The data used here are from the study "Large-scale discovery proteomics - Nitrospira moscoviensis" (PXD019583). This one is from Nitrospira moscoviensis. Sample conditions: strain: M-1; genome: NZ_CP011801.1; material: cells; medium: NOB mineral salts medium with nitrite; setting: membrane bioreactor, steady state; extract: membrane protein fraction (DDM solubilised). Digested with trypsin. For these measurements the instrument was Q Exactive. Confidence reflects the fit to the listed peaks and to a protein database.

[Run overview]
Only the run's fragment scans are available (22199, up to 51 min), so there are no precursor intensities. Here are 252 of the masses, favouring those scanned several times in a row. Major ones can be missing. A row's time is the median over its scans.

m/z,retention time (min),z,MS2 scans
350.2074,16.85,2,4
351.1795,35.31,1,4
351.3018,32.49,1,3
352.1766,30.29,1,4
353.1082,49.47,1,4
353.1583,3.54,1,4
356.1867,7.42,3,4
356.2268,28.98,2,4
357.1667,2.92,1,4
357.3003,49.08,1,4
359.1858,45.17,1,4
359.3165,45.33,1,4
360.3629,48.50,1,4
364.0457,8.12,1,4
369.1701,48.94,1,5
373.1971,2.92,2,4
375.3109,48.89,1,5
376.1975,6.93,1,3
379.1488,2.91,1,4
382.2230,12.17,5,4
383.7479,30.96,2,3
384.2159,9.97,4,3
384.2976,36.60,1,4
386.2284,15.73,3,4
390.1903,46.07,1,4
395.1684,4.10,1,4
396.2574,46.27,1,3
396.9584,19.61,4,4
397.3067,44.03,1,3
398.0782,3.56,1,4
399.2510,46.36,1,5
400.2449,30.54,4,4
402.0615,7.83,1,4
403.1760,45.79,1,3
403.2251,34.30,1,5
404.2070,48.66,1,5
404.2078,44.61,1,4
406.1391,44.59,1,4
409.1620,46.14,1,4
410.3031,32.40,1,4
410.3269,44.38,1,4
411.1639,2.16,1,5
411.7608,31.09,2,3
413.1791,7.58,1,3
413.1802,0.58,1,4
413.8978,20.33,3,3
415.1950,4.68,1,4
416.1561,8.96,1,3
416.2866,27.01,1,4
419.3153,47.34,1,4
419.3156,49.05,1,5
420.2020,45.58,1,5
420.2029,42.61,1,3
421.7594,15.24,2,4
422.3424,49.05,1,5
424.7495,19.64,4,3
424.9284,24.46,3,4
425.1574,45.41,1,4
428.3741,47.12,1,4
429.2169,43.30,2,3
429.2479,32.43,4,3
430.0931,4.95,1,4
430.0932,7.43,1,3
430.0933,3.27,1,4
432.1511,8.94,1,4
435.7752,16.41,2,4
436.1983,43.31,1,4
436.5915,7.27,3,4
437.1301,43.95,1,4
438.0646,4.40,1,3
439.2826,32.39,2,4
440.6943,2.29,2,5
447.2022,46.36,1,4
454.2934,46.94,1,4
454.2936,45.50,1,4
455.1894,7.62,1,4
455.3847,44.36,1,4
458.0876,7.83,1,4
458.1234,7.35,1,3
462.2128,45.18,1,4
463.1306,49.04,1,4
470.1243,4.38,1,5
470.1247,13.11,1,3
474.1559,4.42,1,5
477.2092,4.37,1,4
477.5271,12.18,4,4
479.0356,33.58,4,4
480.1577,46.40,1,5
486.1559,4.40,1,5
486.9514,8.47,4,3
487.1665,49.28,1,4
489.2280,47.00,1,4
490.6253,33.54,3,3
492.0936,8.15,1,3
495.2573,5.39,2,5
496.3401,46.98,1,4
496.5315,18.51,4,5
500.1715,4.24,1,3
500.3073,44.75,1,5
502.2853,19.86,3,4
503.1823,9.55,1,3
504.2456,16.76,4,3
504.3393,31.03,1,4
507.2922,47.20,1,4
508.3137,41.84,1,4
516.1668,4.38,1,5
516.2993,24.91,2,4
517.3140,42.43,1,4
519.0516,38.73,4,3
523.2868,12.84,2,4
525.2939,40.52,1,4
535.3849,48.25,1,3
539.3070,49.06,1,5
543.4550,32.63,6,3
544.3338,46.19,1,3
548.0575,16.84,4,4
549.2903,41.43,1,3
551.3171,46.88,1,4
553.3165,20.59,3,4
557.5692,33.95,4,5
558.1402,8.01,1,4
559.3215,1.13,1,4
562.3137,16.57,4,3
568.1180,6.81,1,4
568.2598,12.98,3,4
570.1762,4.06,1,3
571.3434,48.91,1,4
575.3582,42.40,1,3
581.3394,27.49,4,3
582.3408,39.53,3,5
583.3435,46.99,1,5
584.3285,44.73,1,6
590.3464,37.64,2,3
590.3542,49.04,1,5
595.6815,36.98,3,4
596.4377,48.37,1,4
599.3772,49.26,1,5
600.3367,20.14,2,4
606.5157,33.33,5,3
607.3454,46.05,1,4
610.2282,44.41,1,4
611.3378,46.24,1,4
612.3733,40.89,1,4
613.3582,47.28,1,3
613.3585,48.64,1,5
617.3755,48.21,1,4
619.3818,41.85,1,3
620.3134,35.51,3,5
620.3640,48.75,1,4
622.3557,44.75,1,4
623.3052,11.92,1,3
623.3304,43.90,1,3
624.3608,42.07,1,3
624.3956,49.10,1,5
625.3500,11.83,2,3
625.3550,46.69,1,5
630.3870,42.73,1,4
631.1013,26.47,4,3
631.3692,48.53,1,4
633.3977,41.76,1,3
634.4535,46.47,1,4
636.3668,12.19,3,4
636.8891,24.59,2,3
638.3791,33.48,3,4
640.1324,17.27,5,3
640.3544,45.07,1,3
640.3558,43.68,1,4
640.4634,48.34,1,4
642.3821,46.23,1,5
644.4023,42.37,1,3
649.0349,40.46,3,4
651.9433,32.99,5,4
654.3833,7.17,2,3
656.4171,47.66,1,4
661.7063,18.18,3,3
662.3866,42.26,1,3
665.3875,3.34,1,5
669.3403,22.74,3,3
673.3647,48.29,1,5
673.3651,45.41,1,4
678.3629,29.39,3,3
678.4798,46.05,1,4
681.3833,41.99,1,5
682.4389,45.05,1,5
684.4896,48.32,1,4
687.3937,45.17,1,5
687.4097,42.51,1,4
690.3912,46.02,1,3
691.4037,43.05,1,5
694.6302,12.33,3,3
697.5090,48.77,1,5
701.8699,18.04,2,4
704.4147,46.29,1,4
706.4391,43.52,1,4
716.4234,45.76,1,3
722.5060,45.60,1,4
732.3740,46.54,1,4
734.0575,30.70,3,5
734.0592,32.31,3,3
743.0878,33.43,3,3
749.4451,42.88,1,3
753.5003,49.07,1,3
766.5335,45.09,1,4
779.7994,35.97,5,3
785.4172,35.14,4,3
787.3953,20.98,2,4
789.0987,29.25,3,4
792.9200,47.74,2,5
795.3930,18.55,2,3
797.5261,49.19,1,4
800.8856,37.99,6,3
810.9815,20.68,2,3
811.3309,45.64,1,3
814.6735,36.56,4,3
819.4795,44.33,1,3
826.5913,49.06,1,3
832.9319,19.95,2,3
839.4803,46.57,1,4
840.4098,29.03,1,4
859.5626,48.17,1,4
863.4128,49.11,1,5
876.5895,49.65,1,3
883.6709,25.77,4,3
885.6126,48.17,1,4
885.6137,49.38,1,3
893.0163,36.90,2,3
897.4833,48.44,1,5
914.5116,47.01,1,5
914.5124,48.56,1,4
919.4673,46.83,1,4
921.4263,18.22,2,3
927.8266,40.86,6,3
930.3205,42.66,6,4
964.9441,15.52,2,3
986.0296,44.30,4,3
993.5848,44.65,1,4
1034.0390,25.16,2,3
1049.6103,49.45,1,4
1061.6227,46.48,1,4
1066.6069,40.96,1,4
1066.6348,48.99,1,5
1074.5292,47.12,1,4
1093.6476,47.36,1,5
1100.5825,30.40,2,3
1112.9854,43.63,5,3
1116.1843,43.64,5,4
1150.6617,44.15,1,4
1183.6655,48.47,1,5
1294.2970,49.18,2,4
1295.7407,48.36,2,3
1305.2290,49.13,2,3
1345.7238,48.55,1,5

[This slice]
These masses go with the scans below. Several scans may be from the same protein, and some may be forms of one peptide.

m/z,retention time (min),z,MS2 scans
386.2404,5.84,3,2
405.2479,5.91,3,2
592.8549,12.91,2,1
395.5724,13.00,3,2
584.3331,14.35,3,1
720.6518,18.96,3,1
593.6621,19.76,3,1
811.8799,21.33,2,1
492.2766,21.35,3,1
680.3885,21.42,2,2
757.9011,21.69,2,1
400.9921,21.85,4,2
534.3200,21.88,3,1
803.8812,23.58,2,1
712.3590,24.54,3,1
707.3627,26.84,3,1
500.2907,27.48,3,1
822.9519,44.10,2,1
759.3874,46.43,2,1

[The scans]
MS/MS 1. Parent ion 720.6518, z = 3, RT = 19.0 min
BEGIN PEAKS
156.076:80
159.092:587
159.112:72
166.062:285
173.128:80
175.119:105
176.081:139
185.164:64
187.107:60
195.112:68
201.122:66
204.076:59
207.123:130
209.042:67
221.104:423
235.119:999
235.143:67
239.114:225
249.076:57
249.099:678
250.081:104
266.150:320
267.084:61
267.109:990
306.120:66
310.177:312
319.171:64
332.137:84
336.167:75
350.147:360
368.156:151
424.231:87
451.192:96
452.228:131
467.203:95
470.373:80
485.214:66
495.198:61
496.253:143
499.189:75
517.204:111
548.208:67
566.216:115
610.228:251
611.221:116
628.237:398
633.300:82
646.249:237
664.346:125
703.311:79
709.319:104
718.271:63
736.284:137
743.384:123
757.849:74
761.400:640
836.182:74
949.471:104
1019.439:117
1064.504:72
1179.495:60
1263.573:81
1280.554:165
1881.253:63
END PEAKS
Peak labels: y2 +YK at 310.177 | y3 +W at 496.253 | y5 +PA at 664.346 | y6 +P at 761.400 | y8 +ST at 949.471 | y9 +D at 1064.504 | y11 +TD at 1280.554 | y12(2+) +H at 709.319 | y13(2+) +P at 757.849 | b2 +EH at 267.109 | b3 +T at 368.156 | b5 +YD at 646.249 | y11-17 at 1263.573 | b2-18 at 249.099 | b3-18 at 350.147 | b5-18 at 628.237 | a2 at 239.114 | internal-PP at 195.112 | internal-PH-28 at 207.123 | internal-PH at 235.119 | internal-PPA at 266.150 | internal-PHT at 336.167 | internal-DPHT at 451.192 | internal-PPAW at 452.228 | internal-HTYD at 517.204 | internal-PHTDD at 566.216 | Imm-W at 159.092
Best hit: EHTYDPHTDDSTPPAWYK
P(correct): 99%
Runners-up: none
Protein: Uncharacterized protein (NITMOv2_2883, A0A0K2GEK4)

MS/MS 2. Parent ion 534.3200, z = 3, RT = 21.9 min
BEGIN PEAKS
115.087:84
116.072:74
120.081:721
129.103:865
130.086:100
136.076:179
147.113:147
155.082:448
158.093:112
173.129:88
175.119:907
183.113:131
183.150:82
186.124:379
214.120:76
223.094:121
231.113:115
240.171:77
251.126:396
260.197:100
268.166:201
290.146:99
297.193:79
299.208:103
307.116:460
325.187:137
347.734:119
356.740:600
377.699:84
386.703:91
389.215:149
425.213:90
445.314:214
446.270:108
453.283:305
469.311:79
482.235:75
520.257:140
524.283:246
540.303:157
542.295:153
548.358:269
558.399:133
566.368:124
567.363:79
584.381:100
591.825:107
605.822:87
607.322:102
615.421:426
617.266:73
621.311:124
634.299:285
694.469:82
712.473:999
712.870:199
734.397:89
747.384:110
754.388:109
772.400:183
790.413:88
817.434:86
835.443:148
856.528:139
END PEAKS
Peak labels: y1 +K at 147.113 | y2 +L at 260.197 | y4 +GK at 445.314 | y5 +I at 558.399 | y6 +G at 615.421 | y7 +P at 712.473 | y7(2+) at 356.740 | b5 at 542.295 | b7 +FT at 790.413 | y1-18 at 129.103 | y1-17 at 130.086 | b4-18 at 425.213 | b5-18 at 524.283 | b7-18 at 772.400 | b7-18(2+) at 386.703 | internal-PGI at 268.166 | internal-IGK at 299.208 | internal-PGIG at 325.187 | internal-PGIGK at 453.283 | internal-PGIGKL at 566.368 | Imm-F at 120.081
Best hit: EAKNVFTVPGIGKLK
P(correct): 99%
Runners-up: none
Protein: Viral histone-like protein (hupB, A0A0K2GIF8)

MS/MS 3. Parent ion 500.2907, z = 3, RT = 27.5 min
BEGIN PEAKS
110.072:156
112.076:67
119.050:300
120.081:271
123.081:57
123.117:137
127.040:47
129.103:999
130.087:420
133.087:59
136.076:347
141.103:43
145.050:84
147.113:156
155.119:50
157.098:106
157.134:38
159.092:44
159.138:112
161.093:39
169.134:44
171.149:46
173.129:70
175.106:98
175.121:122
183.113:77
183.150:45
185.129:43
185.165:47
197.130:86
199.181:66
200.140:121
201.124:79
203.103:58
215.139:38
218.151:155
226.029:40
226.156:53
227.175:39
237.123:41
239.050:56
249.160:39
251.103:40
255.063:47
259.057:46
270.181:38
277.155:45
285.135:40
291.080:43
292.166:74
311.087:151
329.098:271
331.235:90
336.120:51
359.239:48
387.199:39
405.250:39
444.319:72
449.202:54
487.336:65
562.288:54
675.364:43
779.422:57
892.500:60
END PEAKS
Peak labels: y1 +K at 147.113 | y2 +A at 218.151 | y3 +I at 331.235 | y4 +L at 444.319 | b2 +TT at 203.103 | y1-18 at 129.103 | y1-17 at 130.087 | y2-18 at 200.140 | y2-17 at 201.124 | a2 at 175.106 | internal-GDY at 336.120 | internal-YKL at 405.250 | internal-LGDY at 449.202 | Imm-Y at 136.076
Best hit: TTYKLLGDYLIAK
P(correct): 99%
Runners-up: none
Protein: SGNH hydrolase-type esterase domain-containing protein (NITMOv2_0347, A0A0K2G773)

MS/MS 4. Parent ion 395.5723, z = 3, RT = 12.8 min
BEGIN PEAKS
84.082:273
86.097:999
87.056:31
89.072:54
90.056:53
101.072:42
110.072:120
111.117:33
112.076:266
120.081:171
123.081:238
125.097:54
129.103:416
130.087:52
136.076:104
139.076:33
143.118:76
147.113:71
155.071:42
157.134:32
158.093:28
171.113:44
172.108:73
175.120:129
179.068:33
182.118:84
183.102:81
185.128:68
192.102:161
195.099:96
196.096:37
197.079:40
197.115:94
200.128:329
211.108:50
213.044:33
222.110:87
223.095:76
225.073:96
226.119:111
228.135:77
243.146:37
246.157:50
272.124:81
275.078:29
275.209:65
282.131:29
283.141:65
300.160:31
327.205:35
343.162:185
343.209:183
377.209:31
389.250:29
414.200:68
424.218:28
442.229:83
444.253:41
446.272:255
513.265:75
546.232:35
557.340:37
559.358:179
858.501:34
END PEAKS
Peak labels: y1 +K at 147.113 | y2 +K at 275.209 | y3 +N at 389.250 | y4 +G at 446.272 | y5 +L at 559.358 | y8 +DAI at 858.501 | b3 +(fo)-VAK at 327.205 | b4 +D at 442.229 | b5 +A at 513.265 | y1-18 at 129.103 | y1-17 at 130.087 | b4-18 at 424.218 | a2 at 171.113 | Imm-K-17 at 84.082 | Imm-L/I at 86.097 | Imm-N at 87.056
Best hit: (fo)-VAKDAILGNKK
P(correct): 85%
Runners-up: none
Protein: Viral histone-like protein (hupB, A0A0K2GIF8)

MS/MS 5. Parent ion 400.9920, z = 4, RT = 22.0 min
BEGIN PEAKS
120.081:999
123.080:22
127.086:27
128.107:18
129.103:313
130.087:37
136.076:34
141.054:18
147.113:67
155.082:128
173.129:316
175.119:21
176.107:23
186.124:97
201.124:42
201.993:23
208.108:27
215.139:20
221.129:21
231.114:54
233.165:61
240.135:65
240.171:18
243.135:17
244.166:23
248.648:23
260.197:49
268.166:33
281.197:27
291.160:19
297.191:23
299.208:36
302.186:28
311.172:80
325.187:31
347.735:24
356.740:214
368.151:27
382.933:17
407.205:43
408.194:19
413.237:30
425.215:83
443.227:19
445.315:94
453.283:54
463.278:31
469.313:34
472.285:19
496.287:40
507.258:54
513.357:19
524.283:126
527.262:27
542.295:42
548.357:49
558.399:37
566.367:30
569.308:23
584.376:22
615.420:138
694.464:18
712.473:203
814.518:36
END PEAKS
The same neutral mass as scan 2, at another charge and at about the same time. Recurring here: that scan's b5, y1, y2, y4, y5, y6, y7 and y7(2+).
Peak labels: y1 +K at 147.113 | y2 +L at 260.197 | y4 +GK at 445.315 | y5 +I at 558.399 | y6 +G at 615.420 | y7 +P at 712.473 | y7(2+) at 356.740 | b4 at 443.227 | b5 +V at 542.295 | y1-18 at 129.103 | y1-17 at 130.087 | b3-18 at 311.172 | b4-18 at 425.215 | b5-18 at 524.283 | internal-PG-28 at 127.086 | internal-PG at 155.082 | internal-TV-28 at 173.129 | internal-GK at 186.124 | internal-TV at 201.124 | internal-PGI at 268.166 | internal-IGK at 299.208 | internal-PGIG at 325.187 | internal-PGIGK at 453.283 | internal-PGIGKL at 566.367 | Imm-F at 120.081
Best hit: EAKNVFTVPGIGKLK
P(correct): 99%
Runners-up: none
Protein: Viral histone-like protein (hupB, A0A0K2GIF8)

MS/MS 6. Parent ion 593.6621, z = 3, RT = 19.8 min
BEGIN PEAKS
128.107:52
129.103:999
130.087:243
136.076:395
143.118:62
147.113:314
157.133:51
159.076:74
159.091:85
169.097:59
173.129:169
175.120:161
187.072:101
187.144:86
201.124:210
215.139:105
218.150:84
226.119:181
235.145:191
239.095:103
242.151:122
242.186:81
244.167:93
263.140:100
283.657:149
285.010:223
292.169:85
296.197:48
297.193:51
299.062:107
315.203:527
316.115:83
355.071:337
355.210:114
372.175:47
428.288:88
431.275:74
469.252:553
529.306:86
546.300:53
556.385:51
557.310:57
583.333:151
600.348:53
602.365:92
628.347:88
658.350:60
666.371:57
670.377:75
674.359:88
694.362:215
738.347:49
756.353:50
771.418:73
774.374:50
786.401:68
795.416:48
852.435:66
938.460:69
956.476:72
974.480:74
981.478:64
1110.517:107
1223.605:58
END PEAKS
Peak labels: y1 +K at 147.113 | y2 +A at 218.150 | y3 +P at 315.203 | y4 +I at 428.288 | y5 +K at 556.385 | b3 +(fo)-IGR at 355.210 | b4 +N at 469.252 | b5(2+) +P at 283.657 | b6 +Q at 694.362 | b7 +T at 795.416 | b8 +G at 852.435 | b9 +E at 981.478 | b10 +E at 1110.517 | b11 +I at 1223.605 | y1-18 at 129.103 | y1-17 at 130.087 | y2-17 at 201.124 | y3-18 at 297.193 | a6 at 666.371 | internal-GEE at 316.115 | internal-EEI at 372.175
Best hit: (fo)-IGRNPQTGEEIKIPAK
P(correct): 85%
Runners-up: none
Protein: Viral histone-like protein (hupB, A0A0K2GIF8)

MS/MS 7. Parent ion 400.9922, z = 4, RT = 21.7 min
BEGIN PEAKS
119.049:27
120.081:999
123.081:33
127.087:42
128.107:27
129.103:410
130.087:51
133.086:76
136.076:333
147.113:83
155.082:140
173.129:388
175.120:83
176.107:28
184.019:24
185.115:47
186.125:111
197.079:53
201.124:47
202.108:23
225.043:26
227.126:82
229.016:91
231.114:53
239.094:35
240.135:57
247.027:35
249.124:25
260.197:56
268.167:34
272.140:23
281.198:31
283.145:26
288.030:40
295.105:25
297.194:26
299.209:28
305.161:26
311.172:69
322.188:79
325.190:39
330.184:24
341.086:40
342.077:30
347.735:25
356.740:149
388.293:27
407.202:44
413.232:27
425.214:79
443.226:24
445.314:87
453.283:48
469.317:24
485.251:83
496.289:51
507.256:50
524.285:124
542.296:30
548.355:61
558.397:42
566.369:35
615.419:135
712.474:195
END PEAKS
The same precursor as scan 5 and at about the same time. Shared peaks include that scan's b5, y1, y2, y4, y5, y6, y7 and y7(2+).
Peak labels: y1 +K at 147.113 | y2 +L at 260.197 | y3 +K at 388.293 | y4 +G at 445.314 | y5 +I at 558.397 | y6 +G at 615.419 | y7 +P at 712.474 | y7(2+) at 356.740 | b4 at 443.226 | b5 +V at 542.296 | y1-18 at 129.103 | y1-17 at 130.087 | b3-18 at 311.172 | b4-18 at 425.214 | b5-18 at 524.285 | b9-17(2+) at 485.251 | internal-PG-28 at 127.087 | internal-PG at 155.082 | internal-TV-28 at 173.129 | internal-GK at 186.125 | internal-TV at 201.124 | internal-FT-18 at 231.114 | internal-FT at 249.124 | internal-PGI at 268.167 | internal-IGK at 299.209 | internal-PGIG at 325.190 | internal-PGIGK at 453.283 | internal-PGIGKL at 566.369 | Imm-F at 120.081
Best hit: EAKNVFTVPGIGKLK
P(correct): 99%
Runners-up: none
Protein: Viral histone-like protein (hupB, A0A0K2GIF8)

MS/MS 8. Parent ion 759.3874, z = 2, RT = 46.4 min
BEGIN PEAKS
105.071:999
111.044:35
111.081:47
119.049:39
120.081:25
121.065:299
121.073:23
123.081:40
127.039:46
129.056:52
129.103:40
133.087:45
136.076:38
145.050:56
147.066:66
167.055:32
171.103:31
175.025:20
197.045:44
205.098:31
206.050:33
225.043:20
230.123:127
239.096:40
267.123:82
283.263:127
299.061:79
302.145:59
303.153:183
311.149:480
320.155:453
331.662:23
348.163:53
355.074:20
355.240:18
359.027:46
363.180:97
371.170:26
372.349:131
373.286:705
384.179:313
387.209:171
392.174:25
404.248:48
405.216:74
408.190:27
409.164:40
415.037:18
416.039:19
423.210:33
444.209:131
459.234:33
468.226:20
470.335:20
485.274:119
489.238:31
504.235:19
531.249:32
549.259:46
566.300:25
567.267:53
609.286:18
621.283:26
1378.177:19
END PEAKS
Peak labels: nothing assigned
Best hit: unassigned

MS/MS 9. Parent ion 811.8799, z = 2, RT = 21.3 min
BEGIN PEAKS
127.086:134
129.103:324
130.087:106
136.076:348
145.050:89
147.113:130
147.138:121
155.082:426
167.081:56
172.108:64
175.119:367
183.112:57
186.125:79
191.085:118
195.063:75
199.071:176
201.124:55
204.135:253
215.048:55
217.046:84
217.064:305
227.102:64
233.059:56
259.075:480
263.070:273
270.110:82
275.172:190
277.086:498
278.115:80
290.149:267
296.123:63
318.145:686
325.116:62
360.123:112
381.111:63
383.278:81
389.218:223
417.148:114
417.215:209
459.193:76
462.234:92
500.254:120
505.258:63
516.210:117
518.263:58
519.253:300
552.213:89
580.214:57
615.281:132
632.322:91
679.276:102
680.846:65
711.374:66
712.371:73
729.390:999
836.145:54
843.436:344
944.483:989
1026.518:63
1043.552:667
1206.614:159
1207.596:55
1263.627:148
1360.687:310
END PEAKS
Peak labels: y1 +R at 175.119 | y4 +SAE at 462.234 | y5 +G at 519.253 | y7 +PI at 729.390 | y8 +N at 843.436 | y9 +T at 944.483 | y10 +V at 1043.552 | y11 +Y at 1206.614 | y12 +G at 1263.627 | y12(2+) at 632.322 | y13 +P at 1360.687 | y13(2+) at 680.846 | b2 +M(ox)D at 263.070 | b3 +P at 360.123 | b4 +G at 417.148 | b5 +Y at 580.214 | b6 +V at 679.276 | y7-18 at 711.374 | y7-17 at 712.371 | y10-17 at 1026.518 | b2-64 at 199.071 | b3-64 at 296.123 | b5-64 at 516.210 | b6-64 at 615.281 | a5 at 552.213 | internal-PG-28 at 127.086 | internal-PG at 155.082 | internal-VT-18 at 183.112 | internal-VT at 201.124 | internal-DPG at 270.110 | internal-PGY at 318.145 | internal-PGYV at 417.215 | internal-PGYVT at 518.263 | Imm-Y at 136.076
Best hit: M(ox)DPGYVTNPIGSAER
P(correct): 99%
Runners-up: none
Protein: Uncharacterized protein (NITMOv2_2883, A0A0K2GEK4)

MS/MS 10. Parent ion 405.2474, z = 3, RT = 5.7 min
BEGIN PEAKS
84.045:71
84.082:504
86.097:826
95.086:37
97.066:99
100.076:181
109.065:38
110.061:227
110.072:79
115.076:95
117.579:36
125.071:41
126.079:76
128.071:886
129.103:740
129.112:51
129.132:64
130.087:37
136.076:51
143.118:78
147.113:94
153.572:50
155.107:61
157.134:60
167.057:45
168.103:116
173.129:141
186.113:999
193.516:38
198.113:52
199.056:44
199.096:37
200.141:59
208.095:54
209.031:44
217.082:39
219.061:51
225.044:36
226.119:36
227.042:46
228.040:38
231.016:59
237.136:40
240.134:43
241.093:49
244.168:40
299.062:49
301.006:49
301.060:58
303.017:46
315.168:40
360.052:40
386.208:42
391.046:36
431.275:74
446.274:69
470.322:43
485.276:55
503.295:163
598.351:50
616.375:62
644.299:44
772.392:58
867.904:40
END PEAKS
Peak labels: y1 +K at 147.113 | y3 +NK(cam) at 446.274 | y4 +G at 503.295 | y5 +L at 616.375 | b5 at 485.276 | b6 +I at 598.351 | y1-18 at 129.103 | y1-17 at 130.087 | a2 at 143.118 | Imm-K-17 at 84.082 | Imm-L/I at 86.097
Best hit: VAKDAILGNK(cam)K
P(correct): 65%
Runners-up: none
Protein: Viral histone-like protein (hupB, A0A0K2GIF8), if the peptide is right

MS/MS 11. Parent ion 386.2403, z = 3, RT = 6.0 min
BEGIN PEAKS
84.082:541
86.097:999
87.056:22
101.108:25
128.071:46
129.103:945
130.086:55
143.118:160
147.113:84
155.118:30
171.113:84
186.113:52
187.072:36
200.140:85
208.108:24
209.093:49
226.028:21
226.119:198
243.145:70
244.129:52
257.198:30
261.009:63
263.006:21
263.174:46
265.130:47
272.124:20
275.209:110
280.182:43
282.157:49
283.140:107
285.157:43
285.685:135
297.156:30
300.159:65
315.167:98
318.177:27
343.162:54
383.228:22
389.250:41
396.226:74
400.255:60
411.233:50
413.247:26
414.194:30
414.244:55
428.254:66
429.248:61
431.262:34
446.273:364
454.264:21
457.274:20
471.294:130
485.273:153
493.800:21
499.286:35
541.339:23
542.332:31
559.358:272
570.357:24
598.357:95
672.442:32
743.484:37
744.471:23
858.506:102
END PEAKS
Compared with scan 4, this peptide measures about 28.00 Da lighter. Shared peaks include scan 4's y1, y2, y3, y4, y5 and y8. Shifted by that mass: scan 4's b5 to 485.273.
Peak labels: y1 +K at 147.113 | y2 +K at 275.209 | y3 +N at 389.250 | y4 +G at 446.273 | y5 +L at 559.358 | y5(2+) at 280.182 | y6 +I at 672.442 | y7 +A at 743.484 | y8 +D at 858.506 | y9(2+) +K at 493.800 | b2 +VA at 171.113 | b5 +KDA at 485.273 | b6 +I at 598.357 | y1-18 at 129.103 | y1-17 at 130.086 | y2-18 at 257.198 | y4-17 at 429.248 | y5-17 at 542.332 | b4-18 at 396.226 | a2 at 143.118 | a5 at 457.274 | internal-DA at 187.072 | internal-AK at 200.140 | internal-NK at 243.145 | internal-KD at 244.129 | internal-LGN at 285.157 | internal-AKD at 315.167 | internal-KDAI at 428.254 | Imm-K-17 at 84.082 | Imm-L/I at 86.097 | Imm-N at 87.056 | Imm-K at 101.108
Best hit: VAKDAILGNKK
P(correct): 99%
Runners-up: none
Protein: Viral histone-like protein (hupB, A0A0K2GIF8)

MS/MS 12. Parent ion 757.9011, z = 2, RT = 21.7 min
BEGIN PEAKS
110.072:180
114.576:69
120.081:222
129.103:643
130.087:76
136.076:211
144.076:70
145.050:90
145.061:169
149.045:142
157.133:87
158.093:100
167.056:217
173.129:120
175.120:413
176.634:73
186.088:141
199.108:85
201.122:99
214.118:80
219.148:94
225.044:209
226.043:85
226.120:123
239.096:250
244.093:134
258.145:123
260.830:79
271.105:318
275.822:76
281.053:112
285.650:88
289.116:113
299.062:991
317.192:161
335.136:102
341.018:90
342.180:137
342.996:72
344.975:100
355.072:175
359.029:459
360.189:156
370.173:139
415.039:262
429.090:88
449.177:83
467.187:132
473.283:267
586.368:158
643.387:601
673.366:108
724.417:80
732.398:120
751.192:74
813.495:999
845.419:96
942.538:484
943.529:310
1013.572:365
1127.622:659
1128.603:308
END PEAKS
Peak labels: y1 +R at 175.120 | y3 +AA at 317.192 | y5 +GV at 473.283 | y6 +I at 586.368 | y7 +G at 643.387 | y9 +GL at 813.495 | y10 +E at 942.538 | y11 +A at 1013.572 | y12 +N at 1127.622 | b2 +GS at 145.061 | b4 +GS at 289.116 | y1-17 at 158.093 | b4-18 at 271.105 | b5-18 at 370.173
Best hit: GSGSVNAEGLGIGVAAR
P(correct): 99%
Runners-up: none
Protein: Uncharacterized protein (NITMOv2_1383, A0A0K2GA37)

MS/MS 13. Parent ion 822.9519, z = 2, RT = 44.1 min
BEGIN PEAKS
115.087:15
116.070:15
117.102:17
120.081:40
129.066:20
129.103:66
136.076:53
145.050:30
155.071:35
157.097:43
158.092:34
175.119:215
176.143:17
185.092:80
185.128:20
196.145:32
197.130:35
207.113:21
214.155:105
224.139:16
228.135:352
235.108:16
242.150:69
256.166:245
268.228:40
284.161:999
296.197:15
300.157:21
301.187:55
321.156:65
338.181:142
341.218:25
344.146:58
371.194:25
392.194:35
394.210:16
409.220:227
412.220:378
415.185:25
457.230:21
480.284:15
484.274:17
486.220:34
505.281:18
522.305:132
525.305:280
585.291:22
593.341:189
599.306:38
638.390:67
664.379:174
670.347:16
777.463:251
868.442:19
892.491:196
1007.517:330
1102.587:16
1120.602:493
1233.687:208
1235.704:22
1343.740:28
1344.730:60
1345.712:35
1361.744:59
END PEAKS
Peak labels: y1 +R at 175.119 | y2 +Y at 338.181 | y3 +A at 409.220 | y4 +L at 522.305 | y5 +A at 593.341 | y6 +A at 664.379 | y7 +L at 777.463 | y8 +D at 892.491 | y9 +D at 1007.517 | y10 +L at 1120.602 | y11 +I at 1233.687 | y12 +Q at 1361.744 | b2 +(fo)-GV at 185.092 | b3 +V at 284.161 | b4 +Q at 412.220 | b5 +I at 525.305 | b6 +L at 638.390 | b8 +DD at 868.442 | y1-17 at 158.092 | y2-17 at 321.156 | y3-17 at 392.194 | y4-17 at 505.281 | y10-18 at 1102.587 | y12-18 at 1343.740 | y12-17 at 1344.730 | b4-18 at 394.210 | a2 at 157.097 | a3 at 256.166 | internal-LA at 185.128 | internal-AY-28 at 207.113 | internal-QI-28 at 214.155 | internal-VQ at 228.135 | internal-AY at 235.108 | internal-QI at 242.150 | internal-DLA at 300.157 | internal-VQI at 341.218 | internal-LDD at 344.146 | internal-DLAA at 371.194 | internal-DDLA at 415.185 | internal-ILDD at 457.230 | Imm-Y at 136.076
Best hit: (fo)-GVVQILDDLAALAYR
P(correct): 90%
Runners-up: none
Protein: Viral histone-like protein (hupB, A0A0K2GIF8)

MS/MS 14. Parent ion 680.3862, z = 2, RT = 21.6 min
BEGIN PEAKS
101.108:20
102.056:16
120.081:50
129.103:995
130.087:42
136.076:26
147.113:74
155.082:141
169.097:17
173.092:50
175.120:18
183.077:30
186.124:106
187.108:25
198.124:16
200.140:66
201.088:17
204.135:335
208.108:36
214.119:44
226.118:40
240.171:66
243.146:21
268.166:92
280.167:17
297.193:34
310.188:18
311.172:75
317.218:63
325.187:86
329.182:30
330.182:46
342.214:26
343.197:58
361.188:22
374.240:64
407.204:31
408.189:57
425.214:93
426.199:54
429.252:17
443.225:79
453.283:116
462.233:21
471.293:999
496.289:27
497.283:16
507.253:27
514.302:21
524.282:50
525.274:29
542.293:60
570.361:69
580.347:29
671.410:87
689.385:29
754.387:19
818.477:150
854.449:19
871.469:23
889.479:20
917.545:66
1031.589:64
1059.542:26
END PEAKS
Relative to scan 2, the neutral mass is about 241.18 Da lighter. Recurring here: scan 2's b5 and y1. Shifted by that mass: that scan's y4 to 204.135 (y2 here), y5 to 317.218 (y3 here), y6 to 374.240 (y4 here), y7 to 471.293 (y5 here).
Peak labels: y1 +K at 147.113 | y2 +G at 204.135 | y3 +I at 317.218 | y4 +G at 374.240 | y5 +P at 471.293 | y6 +V at 570.361 | y7 +T at 671.410 | y8 +F at 818.477 | y9 +V at 917.545 | y10 +N at 1031.589 | y11(2+) +K at 580.347 | b2 +EA at 201.088 | b3 +K at 329.182 | b4 +N at 443.225 | b5 +V at 542.293 | b8 +FTV at 889.479 | y1-18 at 129.103 | y1-17 at 130.087 | y2-18 at 186.124 | y2-17 at 187.108 | b2-18 at 183.077 | b3-18 at 311.172 | b4-18 at 425.214 | b4-17 at 426.199 | b5-18 at 524.282 | b8-18 at 871.469 | a1 at 102.056 | a2 at 173.092 | a5 at 514.302 | internal-PG at 155.082 | internal-AK at 200.140 | internal-NV at 214.119 | internal-KN at 243.146 | internal-PGI at 268.166 | internal-PGIG at 325.187 | internal-KNV at 342.214 | internal-NVF at 361.188 | internal-NVFT at 462.233 | Imm-K at 101.108 | Imm-F at 120.081
Best hit: EAKNVFTVPGIGK
P(correct): 99%
Runners-up: none
Protein: Viral histone-like protein (hupB, A0A0K2GIF8)

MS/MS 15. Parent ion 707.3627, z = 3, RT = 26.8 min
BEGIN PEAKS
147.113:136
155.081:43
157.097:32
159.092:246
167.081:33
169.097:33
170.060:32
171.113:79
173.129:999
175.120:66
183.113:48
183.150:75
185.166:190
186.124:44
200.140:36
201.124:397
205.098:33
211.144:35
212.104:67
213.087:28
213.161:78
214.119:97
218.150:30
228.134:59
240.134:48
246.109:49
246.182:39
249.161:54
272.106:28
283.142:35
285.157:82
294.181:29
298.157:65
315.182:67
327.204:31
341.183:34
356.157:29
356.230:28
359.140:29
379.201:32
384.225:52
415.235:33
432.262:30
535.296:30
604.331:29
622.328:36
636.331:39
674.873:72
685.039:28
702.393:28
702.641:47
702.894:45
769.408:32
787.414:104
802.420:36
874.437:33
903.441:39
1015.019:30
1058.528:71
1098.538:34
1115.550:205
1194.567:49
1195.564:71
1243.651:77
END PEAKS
Peak labels: y1 +K at 147.113 | y2 +V at 246.182 | y3 +W at 432.262 | y7 at 787.414 | y8 +S at 874.437 | y10 +PS at 1058.528 | y11 +G at 1115.550 | y12 +K at 1243.651 | y12(2+) at 622.328 | y17(2+) at 903.441 | b2 +TV at 201.124 | y3-17 at 415.235 | y7-18 at 769.408 | b2-18 at 183.113 | a2 at 173.129 | internal-GP at 155.081 | internal-VL-28 at 185.166 | internal-KG at 186.124 | internal-VL at 213.161 | internal-SGT at 246.109 | internal-WK at 315.182 | internal-PSGN at 356.157 | Imm-W at 159.092
Best hit: TVLSGTMWKGPSSPSGNWVK picked at isotope +1
P(correct): 99%
Runners-up: none
Protein: Uncharacterized protein (NITMOv2_2883, A0A0K2GEK4)

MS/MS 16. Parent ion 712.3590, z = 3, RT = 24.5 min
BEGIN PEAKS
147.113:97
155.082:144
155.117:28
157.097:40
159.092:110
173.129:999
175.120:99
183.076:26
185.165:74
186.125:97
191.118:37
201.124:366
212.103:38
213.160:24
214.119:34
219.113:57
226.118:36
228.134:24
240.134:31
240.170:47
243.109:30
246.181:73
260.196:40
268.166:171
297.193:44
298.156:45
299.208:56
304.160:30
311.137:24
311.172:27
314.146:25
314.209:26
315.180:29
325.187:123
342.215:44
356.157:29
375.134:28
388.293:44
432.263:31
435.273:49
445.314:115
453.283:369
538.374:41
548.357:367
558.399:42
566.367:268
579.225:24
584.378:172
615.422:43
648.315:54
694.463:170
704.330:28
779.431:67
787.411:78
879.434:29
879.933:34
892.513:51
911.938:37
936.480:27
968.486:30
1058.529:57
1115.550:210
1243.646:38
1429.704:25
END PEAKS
Peak labels: y1 +K at 147.113 | y2 +V at 246.181 | y3 +W at 432.263 | y7 at 787.411 | y10 +PSS at 1058.529 | y11 +G at 1115.550 | y12 +K at 1243.646 | b2 +TV at 201.124 | b3 +L at 314.209 | a2 at 173.129 | internal-PSGN at 356.157 | Imm-W at 159.092
Best hit: TVLSGTM(ox)WKGPSSPSGNWVK
P(correct): 99%
Runners-up: none
Protein: Uncharacterized protein (NITMOv2_2883, A0A0K2GEK4)

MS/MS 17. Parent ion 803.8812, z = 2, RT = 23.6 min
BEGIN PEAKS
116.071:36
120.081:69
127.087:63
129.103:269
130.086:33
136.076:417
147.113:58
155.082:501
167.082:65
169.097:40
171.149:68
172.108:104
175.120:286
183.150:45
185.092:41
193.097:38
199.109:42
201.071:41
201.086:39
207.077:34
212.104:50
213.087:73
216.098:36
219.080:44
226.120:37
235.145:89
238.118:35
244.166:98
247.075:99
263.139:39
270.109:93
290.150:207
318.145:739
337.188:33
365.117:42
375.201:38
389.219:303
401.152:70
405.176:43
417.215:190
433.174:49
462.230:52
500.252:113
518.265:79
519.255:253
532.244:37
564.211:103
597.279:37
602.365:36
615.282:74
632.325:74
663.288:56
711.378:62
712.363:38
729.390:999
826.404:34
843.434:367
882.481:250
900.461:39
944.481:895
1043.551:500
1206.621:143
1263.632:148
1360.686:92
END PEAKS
Against scan 9, this peptide measures about 16.00 Da lighter. Recurring here: scan 9's y5, y7, y8, y9, y10, y11, y12 and y13. Shifted by that mass: that scan's b2 to 247.075, b4 to 401.152, b5 to 564.211, b6 to 663.288.
Peak labels: y1 +R at 175.120 | y3 +AE at 375.201 | y4 +S at 462.230 | y5 +G at 519.255 | y6 +I at 632.325 | y7 +P at 729.390 | y8 +N at 843.434 | y9 +T at 944.481 | y10 +V at 1043.551 | y11 +Y at 1206.621 | y12 +G at 1263.632 | y13 +P at 1360.686 | b2 +MD at 247.075 | b4 +PG at 401.152 | b5 +Y at 564.211 | b6 +V at 663.288 | y7-18 at 711.378 | y7-17 at 712.363 | y8-17 at 826.404 | a2 at 219.080 | internal-PG-28 at 127.087 | internal-PG at 155.082 | internal-DP-28 at 185.092 | internal-AE at 201.086 | internal-NP at 212.104 | internal-DP at 213.087 | internal-TN at 216.098 | internal-YV-28 at 235.145 | internal-YV at 263.139 | internal-DPG at 270.109 | internal-PGY at 318.145 | internal-PGYV at 417.215 | internal-DPGY at 433.174 | internal-PGYVT at 518.265 | Imm-Y at 136.076
Best hit: MDPGYVTNPIGSAER
P(correct): 99%
Runners-up: none
Protein: Uncharacterized protein (NITMOv2_2883, A0A0K2GEK4)

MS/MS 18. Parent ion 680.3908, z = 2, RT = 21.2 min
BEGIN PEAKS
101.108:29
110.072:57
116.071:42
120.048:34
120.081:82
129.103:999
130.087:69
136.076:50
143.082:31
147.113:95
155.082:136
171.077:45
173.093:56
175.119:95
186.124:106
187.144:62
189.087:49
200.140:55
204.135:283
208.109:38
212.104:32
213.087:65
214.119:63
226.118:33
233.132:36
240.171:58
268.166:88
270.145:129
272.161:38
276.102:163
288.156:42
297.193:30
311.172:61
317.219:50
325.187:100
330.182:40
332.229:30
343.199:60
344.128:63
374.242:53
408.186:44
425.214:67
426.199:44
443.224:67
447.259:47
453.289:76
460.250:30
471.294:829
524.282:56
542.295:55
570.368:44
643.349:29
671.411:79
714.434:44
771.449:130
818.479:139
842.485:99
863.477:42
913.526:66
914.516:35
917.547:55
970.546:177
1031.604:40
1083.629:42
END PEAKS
The same precursor as scan 14 and at about the same time. Shared peaks include scan 14's y2, y3, y4, y5, y6, y7, y8 and y9.
Peak labels: y1 +K at 147.113 | y2 +G at 204.135 | y3 +I at 317.219 | y4 +G at 374.242 | y5 +P at 471.294 | y6 +V at 570.368 | y7 +T at 671.411 | y8 +F at 818.479 | y9 +V at 917.547 | b4 at 443.224 | b5 +V at 542.295 | y1-18 at 129.103 | y1-17 at 130.087 | y2-18 at 186.124 | b3-18 at 311.172 | b4-18 at 425.214 | b4-17 at 426.199 | b5-18 at 524.282 | a2 at 173.093 | internal-PGI at 268.166 | internal-PGIG at 325.187 | internal-VFTV at 447.259 | Imm-K at 101.108 | Imm-F at 120.081
Best hit: EAKNVFTVPGIGK
P(correct): 90%
Runners-up: none
Protein: Viral histone-like protein (hupB, A0A0K2GIF8)
Looks chimeric with: GAM(ox)IGAAGGAAGGLLR/2 at m/z 679.87, with y1 at 175.119 | b3 at 276.102 | y9 at 771.449 | y10 at 842.485 | y11 at 913.526 | y12 at 970.546 | y13 at 1083.629

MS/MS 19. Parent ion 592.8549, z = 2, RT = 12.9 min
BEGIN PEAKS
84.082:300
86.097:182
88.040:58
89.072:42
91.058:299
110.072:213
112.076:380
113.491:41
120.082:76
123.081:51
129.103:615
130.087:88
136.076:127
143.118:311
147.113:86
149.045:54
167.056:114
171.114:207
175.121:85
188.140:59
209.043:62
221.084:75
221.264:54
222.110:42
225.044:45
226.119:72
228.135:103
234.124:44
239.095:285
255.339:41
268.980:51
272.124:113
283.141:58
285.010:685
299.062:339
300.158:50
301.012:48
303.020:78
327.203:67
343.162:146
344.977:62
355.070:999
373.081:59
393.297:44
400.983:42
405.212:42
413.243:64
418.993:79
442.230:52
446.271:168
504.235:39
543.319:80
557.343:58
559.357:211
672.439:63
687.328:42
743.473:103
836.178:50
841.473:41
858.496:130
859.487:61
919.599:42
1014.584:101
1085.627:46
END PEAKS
The same neutral mass as scan 4, in a different charge state and at about the same time. A modification may sit on another residue here, which would move the fragments between the two sites. The peaks in common include that scan's b3, b4, y1, y4, y5 and y8.
Peak labels: y1 +K at 147.113 | y4 +GNK at 446.271 | y5 +L at 559.357 | y6 +I at 672.439 | y7 +A at 743.473 | y8 +D at 858.496 | y9 +K(fo) at 1014.584 | y10 +A at 1085.627 | y10(2+) at 543.319 | b2 +VA at 171.114 | b3 +K(fo) at 327.203 | b4 +D at 442.230 | y1-18 at 129.103 | y1-17 at 130.087 | y8-17 at 841.473 | a2 at 143.118 | internal-AK(fo)D at 343.162 | Imm-K-17 at 84.082 | Imm-L/I at 86.097 | Imm-D at 88.040
Best hit: VAK(fo)DAILGNKK
P(correct): 90%
Runners-up: none
Protein: Viral histone-like protein (hupB, A0A0K2GIF8)

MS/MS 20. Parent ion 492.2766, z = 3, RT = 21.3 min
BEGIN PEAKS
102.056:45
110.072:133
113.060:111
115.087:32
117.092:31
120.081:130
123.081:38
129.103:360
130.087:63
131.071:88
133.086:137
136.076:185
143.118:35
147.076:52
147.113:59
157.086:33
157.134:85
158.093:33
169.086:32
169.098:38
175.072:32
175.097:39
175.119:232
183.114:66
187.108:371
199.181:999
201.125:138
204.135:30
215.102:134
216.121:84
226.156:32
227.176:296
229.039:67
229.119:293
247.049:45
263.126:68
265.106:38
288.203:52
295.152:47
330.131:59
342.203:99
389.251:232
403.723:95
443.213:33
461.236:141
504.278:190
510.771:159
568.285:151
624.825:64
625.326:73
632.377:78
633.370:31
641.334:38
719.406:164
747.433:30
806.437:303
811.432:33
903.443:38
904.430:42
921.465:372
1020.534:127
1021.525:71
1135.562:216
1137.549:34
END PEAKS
Peak labels: y1 +R at 175.119 | y2 +L at 288.203 | y3 +T at 389.251 | y4 +D at 504.278 | y5 +K at 632.377 | y6 +S at 719.406 | y7 +S at 806.437 | y7(2+) at 403.723 | y8 +D at 921.465 | y8(2+) at 461.236 | y9 +V at 1020.534 | y9(2+) at 510.771 | y10 +D at 1135.562 | y10(2+) at 568.285 | y11(2+) +I at 624.825 | b2 +IL at 227.176 | y1-17 at 158.093 | y8-17 at 904.430 | a2 at 199.181 | internal-SS-28 at 147.076 | internal-SS at 175.072 | internal-DV-28 at 187.108 | internal-ID-28 at 201.125 | internal-DV at 215.102 | internal-ID at 229.119 | internal-DVD at 330.131 | internal-LID at 342.203 | internal-IDVD at 443.213 | y11(2+) 13C at 625.326
Best hit: ILIDVDSSKDTLR
P(correct): 99%
Runners-up: none
Protein: Uncharacterized protein (NITMOv2_2883, A0A0K2GEK4)

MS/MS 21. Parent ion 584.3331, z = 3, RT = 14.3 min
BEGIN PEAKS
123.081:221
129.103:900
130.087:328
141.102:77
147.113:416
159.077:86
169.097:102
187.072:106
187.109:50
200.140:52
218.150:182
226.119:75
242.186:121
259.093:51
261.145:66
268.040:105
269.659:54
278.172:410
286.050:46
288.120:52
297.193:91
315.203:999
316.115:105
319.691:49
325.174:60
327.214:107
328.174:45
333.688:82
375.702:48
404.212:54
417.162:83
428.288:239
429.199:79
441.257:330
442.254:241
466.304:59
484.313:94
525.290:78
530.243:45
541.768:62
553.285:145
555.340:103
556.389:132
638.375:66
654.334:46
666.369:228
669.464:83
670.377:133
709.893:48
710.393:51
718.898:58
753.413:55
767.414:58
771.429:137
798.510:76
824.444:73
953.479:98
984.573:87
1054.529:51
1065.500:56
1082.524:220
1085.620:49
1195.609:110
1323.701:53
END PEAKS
Compared with scan 6, this peptide measures about 27.99 Da lighter. Recurring here: scan 6's y1, y2, y3 and y4. Moved by the same mass, divided by the ion's charge: scan 6's b3 to 327.214, b4 to 441.257, b5(2+) to 269.659, b6 to 666.369, b7 to 767.414.
Peak labels: y1 +K at 147.113 | y2 +A at 218.150 | y3 +P at 315.203 | y4 +I at 428.288 | y6 +IK at 669.464 | y7 +E at 798.510 | y9 +GE at 984.573 | y10 +T at 1085.620 | b3 +IGR at 327.214 | b4 +N at 441.257 | b5(2+) +P at 269.659 | b6 +Q at 666.369 | b6(2+) at 333.688 | b7 +T at 767.414 | b8 +G at 824.444 | b9 +E at 953.479 | b10 +E at 1082.524 | b10(2+) at 541.768 | b11 +I at 1195.609 | b12 +K at 1323.701 | b13(2+) +I at 718.898 | y1-18 at 129.103 | y1-17 at 130.087 | y2-18 at 200.140 | y3-18 at 297.193 | b5-17(2+) at 261.145 | b6-17(2+) at 325.174 | b7-17(2+) at 375.702 | b8-17(2+) at 404.212 | b10-17 at 1065.500 | b13-18(2+) at 709.893 | a6 at 638.375 | a10 at 1054.529 | internal-PA-28 at 141.102 | internal-TG at 159.077 | internal-PA at 169.097 | internal-GE at 187.072 | internal-PQ at 226.119 | internal-IK at 242.186 | internal-EE at 259.093 | internal-TGE at 288.120 | internal-GEE at 316.115 | internal-GRN at 328.174 | internal-TGEE at 417.162 | internal-GEEI at 429.199 | internal-EIKI at 484.313 | b13-18(2+) 13C at 710.393
Best hit: IGRNPQTGEEIKIPAK
P(correct): 99%
Runners-up: none
Protein: Viral histone-like protein (hupB, A0A0K2GIF8)

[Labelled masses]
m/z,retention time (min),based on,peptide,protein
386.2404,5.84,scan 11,VAKDAILGNKK,hupB
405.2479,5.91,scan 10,VAKDAILGNK(cam)K (uncertain),"hupB, if the peptide is right"
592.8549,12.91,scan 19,VAK(fo)DAILGNKK,hupB
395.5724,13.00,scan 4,(fo)-VAKDAILGNKK,hupB
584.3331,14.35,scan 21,IGRNPQTGEEIKIPAK,hupB
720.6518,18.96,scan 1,EHTYDPHTDDSTPPAWYK,Uncharacterized protein (A0A0K2GEK4)
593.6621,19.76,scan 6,(fo)-IGRNPQTGEEIKIPAK,hupB
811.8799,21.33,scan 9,M(ox)DPGYVTNPIGSAER,Uncharacterized protein (A0A0K2GEK4)
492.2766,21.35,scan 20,ILIDVDSSKDTLR,Uncharacterized protein (A0A0K2GEK4)
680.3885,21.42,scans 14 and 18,EAKNVFTVPGIGK,hupB
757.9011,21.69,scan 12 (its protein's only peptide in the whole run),GSGSVNAEGLGIGVAAR,Uncharacterized protein (A0A0K2GA37) (rests on one peptide)
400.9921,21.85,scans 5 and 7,EAKNVFTVPGIGKLK,hupB
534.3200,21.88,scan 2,EAKNVFTVPGIGKLK,hupB
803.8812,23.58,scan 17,MDPGYVTNPIGSAER,Uncharacterized protein (A0A0K2GEK4)
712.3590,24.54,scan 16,TVLSGTM(ox)WKGPSSPSGNWVK,Uncharacterized protein (A0A0K2GEK4)
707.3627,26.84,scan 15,TVLSGTMWKGPSSPSGNWVK picked at isotope +1,Uncharacterized protein (A0A0K2GEK4)
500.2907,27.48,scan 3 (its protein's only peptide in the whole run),TTYKLLGDYLIAK,SGNH hydrolase-type esterase domain-containing protein (A0A0K2G773) (rests on one peptide)
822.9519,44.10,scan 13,(fo)-GVVQILDDLAALAYR,hupB
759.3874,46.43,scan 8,unknown,-

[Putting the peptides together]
- Scans 1, 9, 15, 16, 17 and 20: 4 peptides of Uncharacterized protein (NITMOv2_2883, A0A0K2GEK4). These scans cover residues 88-100 and 127-179 of its 388 residues.
- Scans 2, 4, 5, 6, 7, 11, 13, 14, 18, 19 and 21: 5 peptides of Viral histone-like protein (hupB, A0A0K2GIF8). These scans cover residues 24-53, 61-76 and 86-96 of its 96 residues. Scan 10 may belong here too.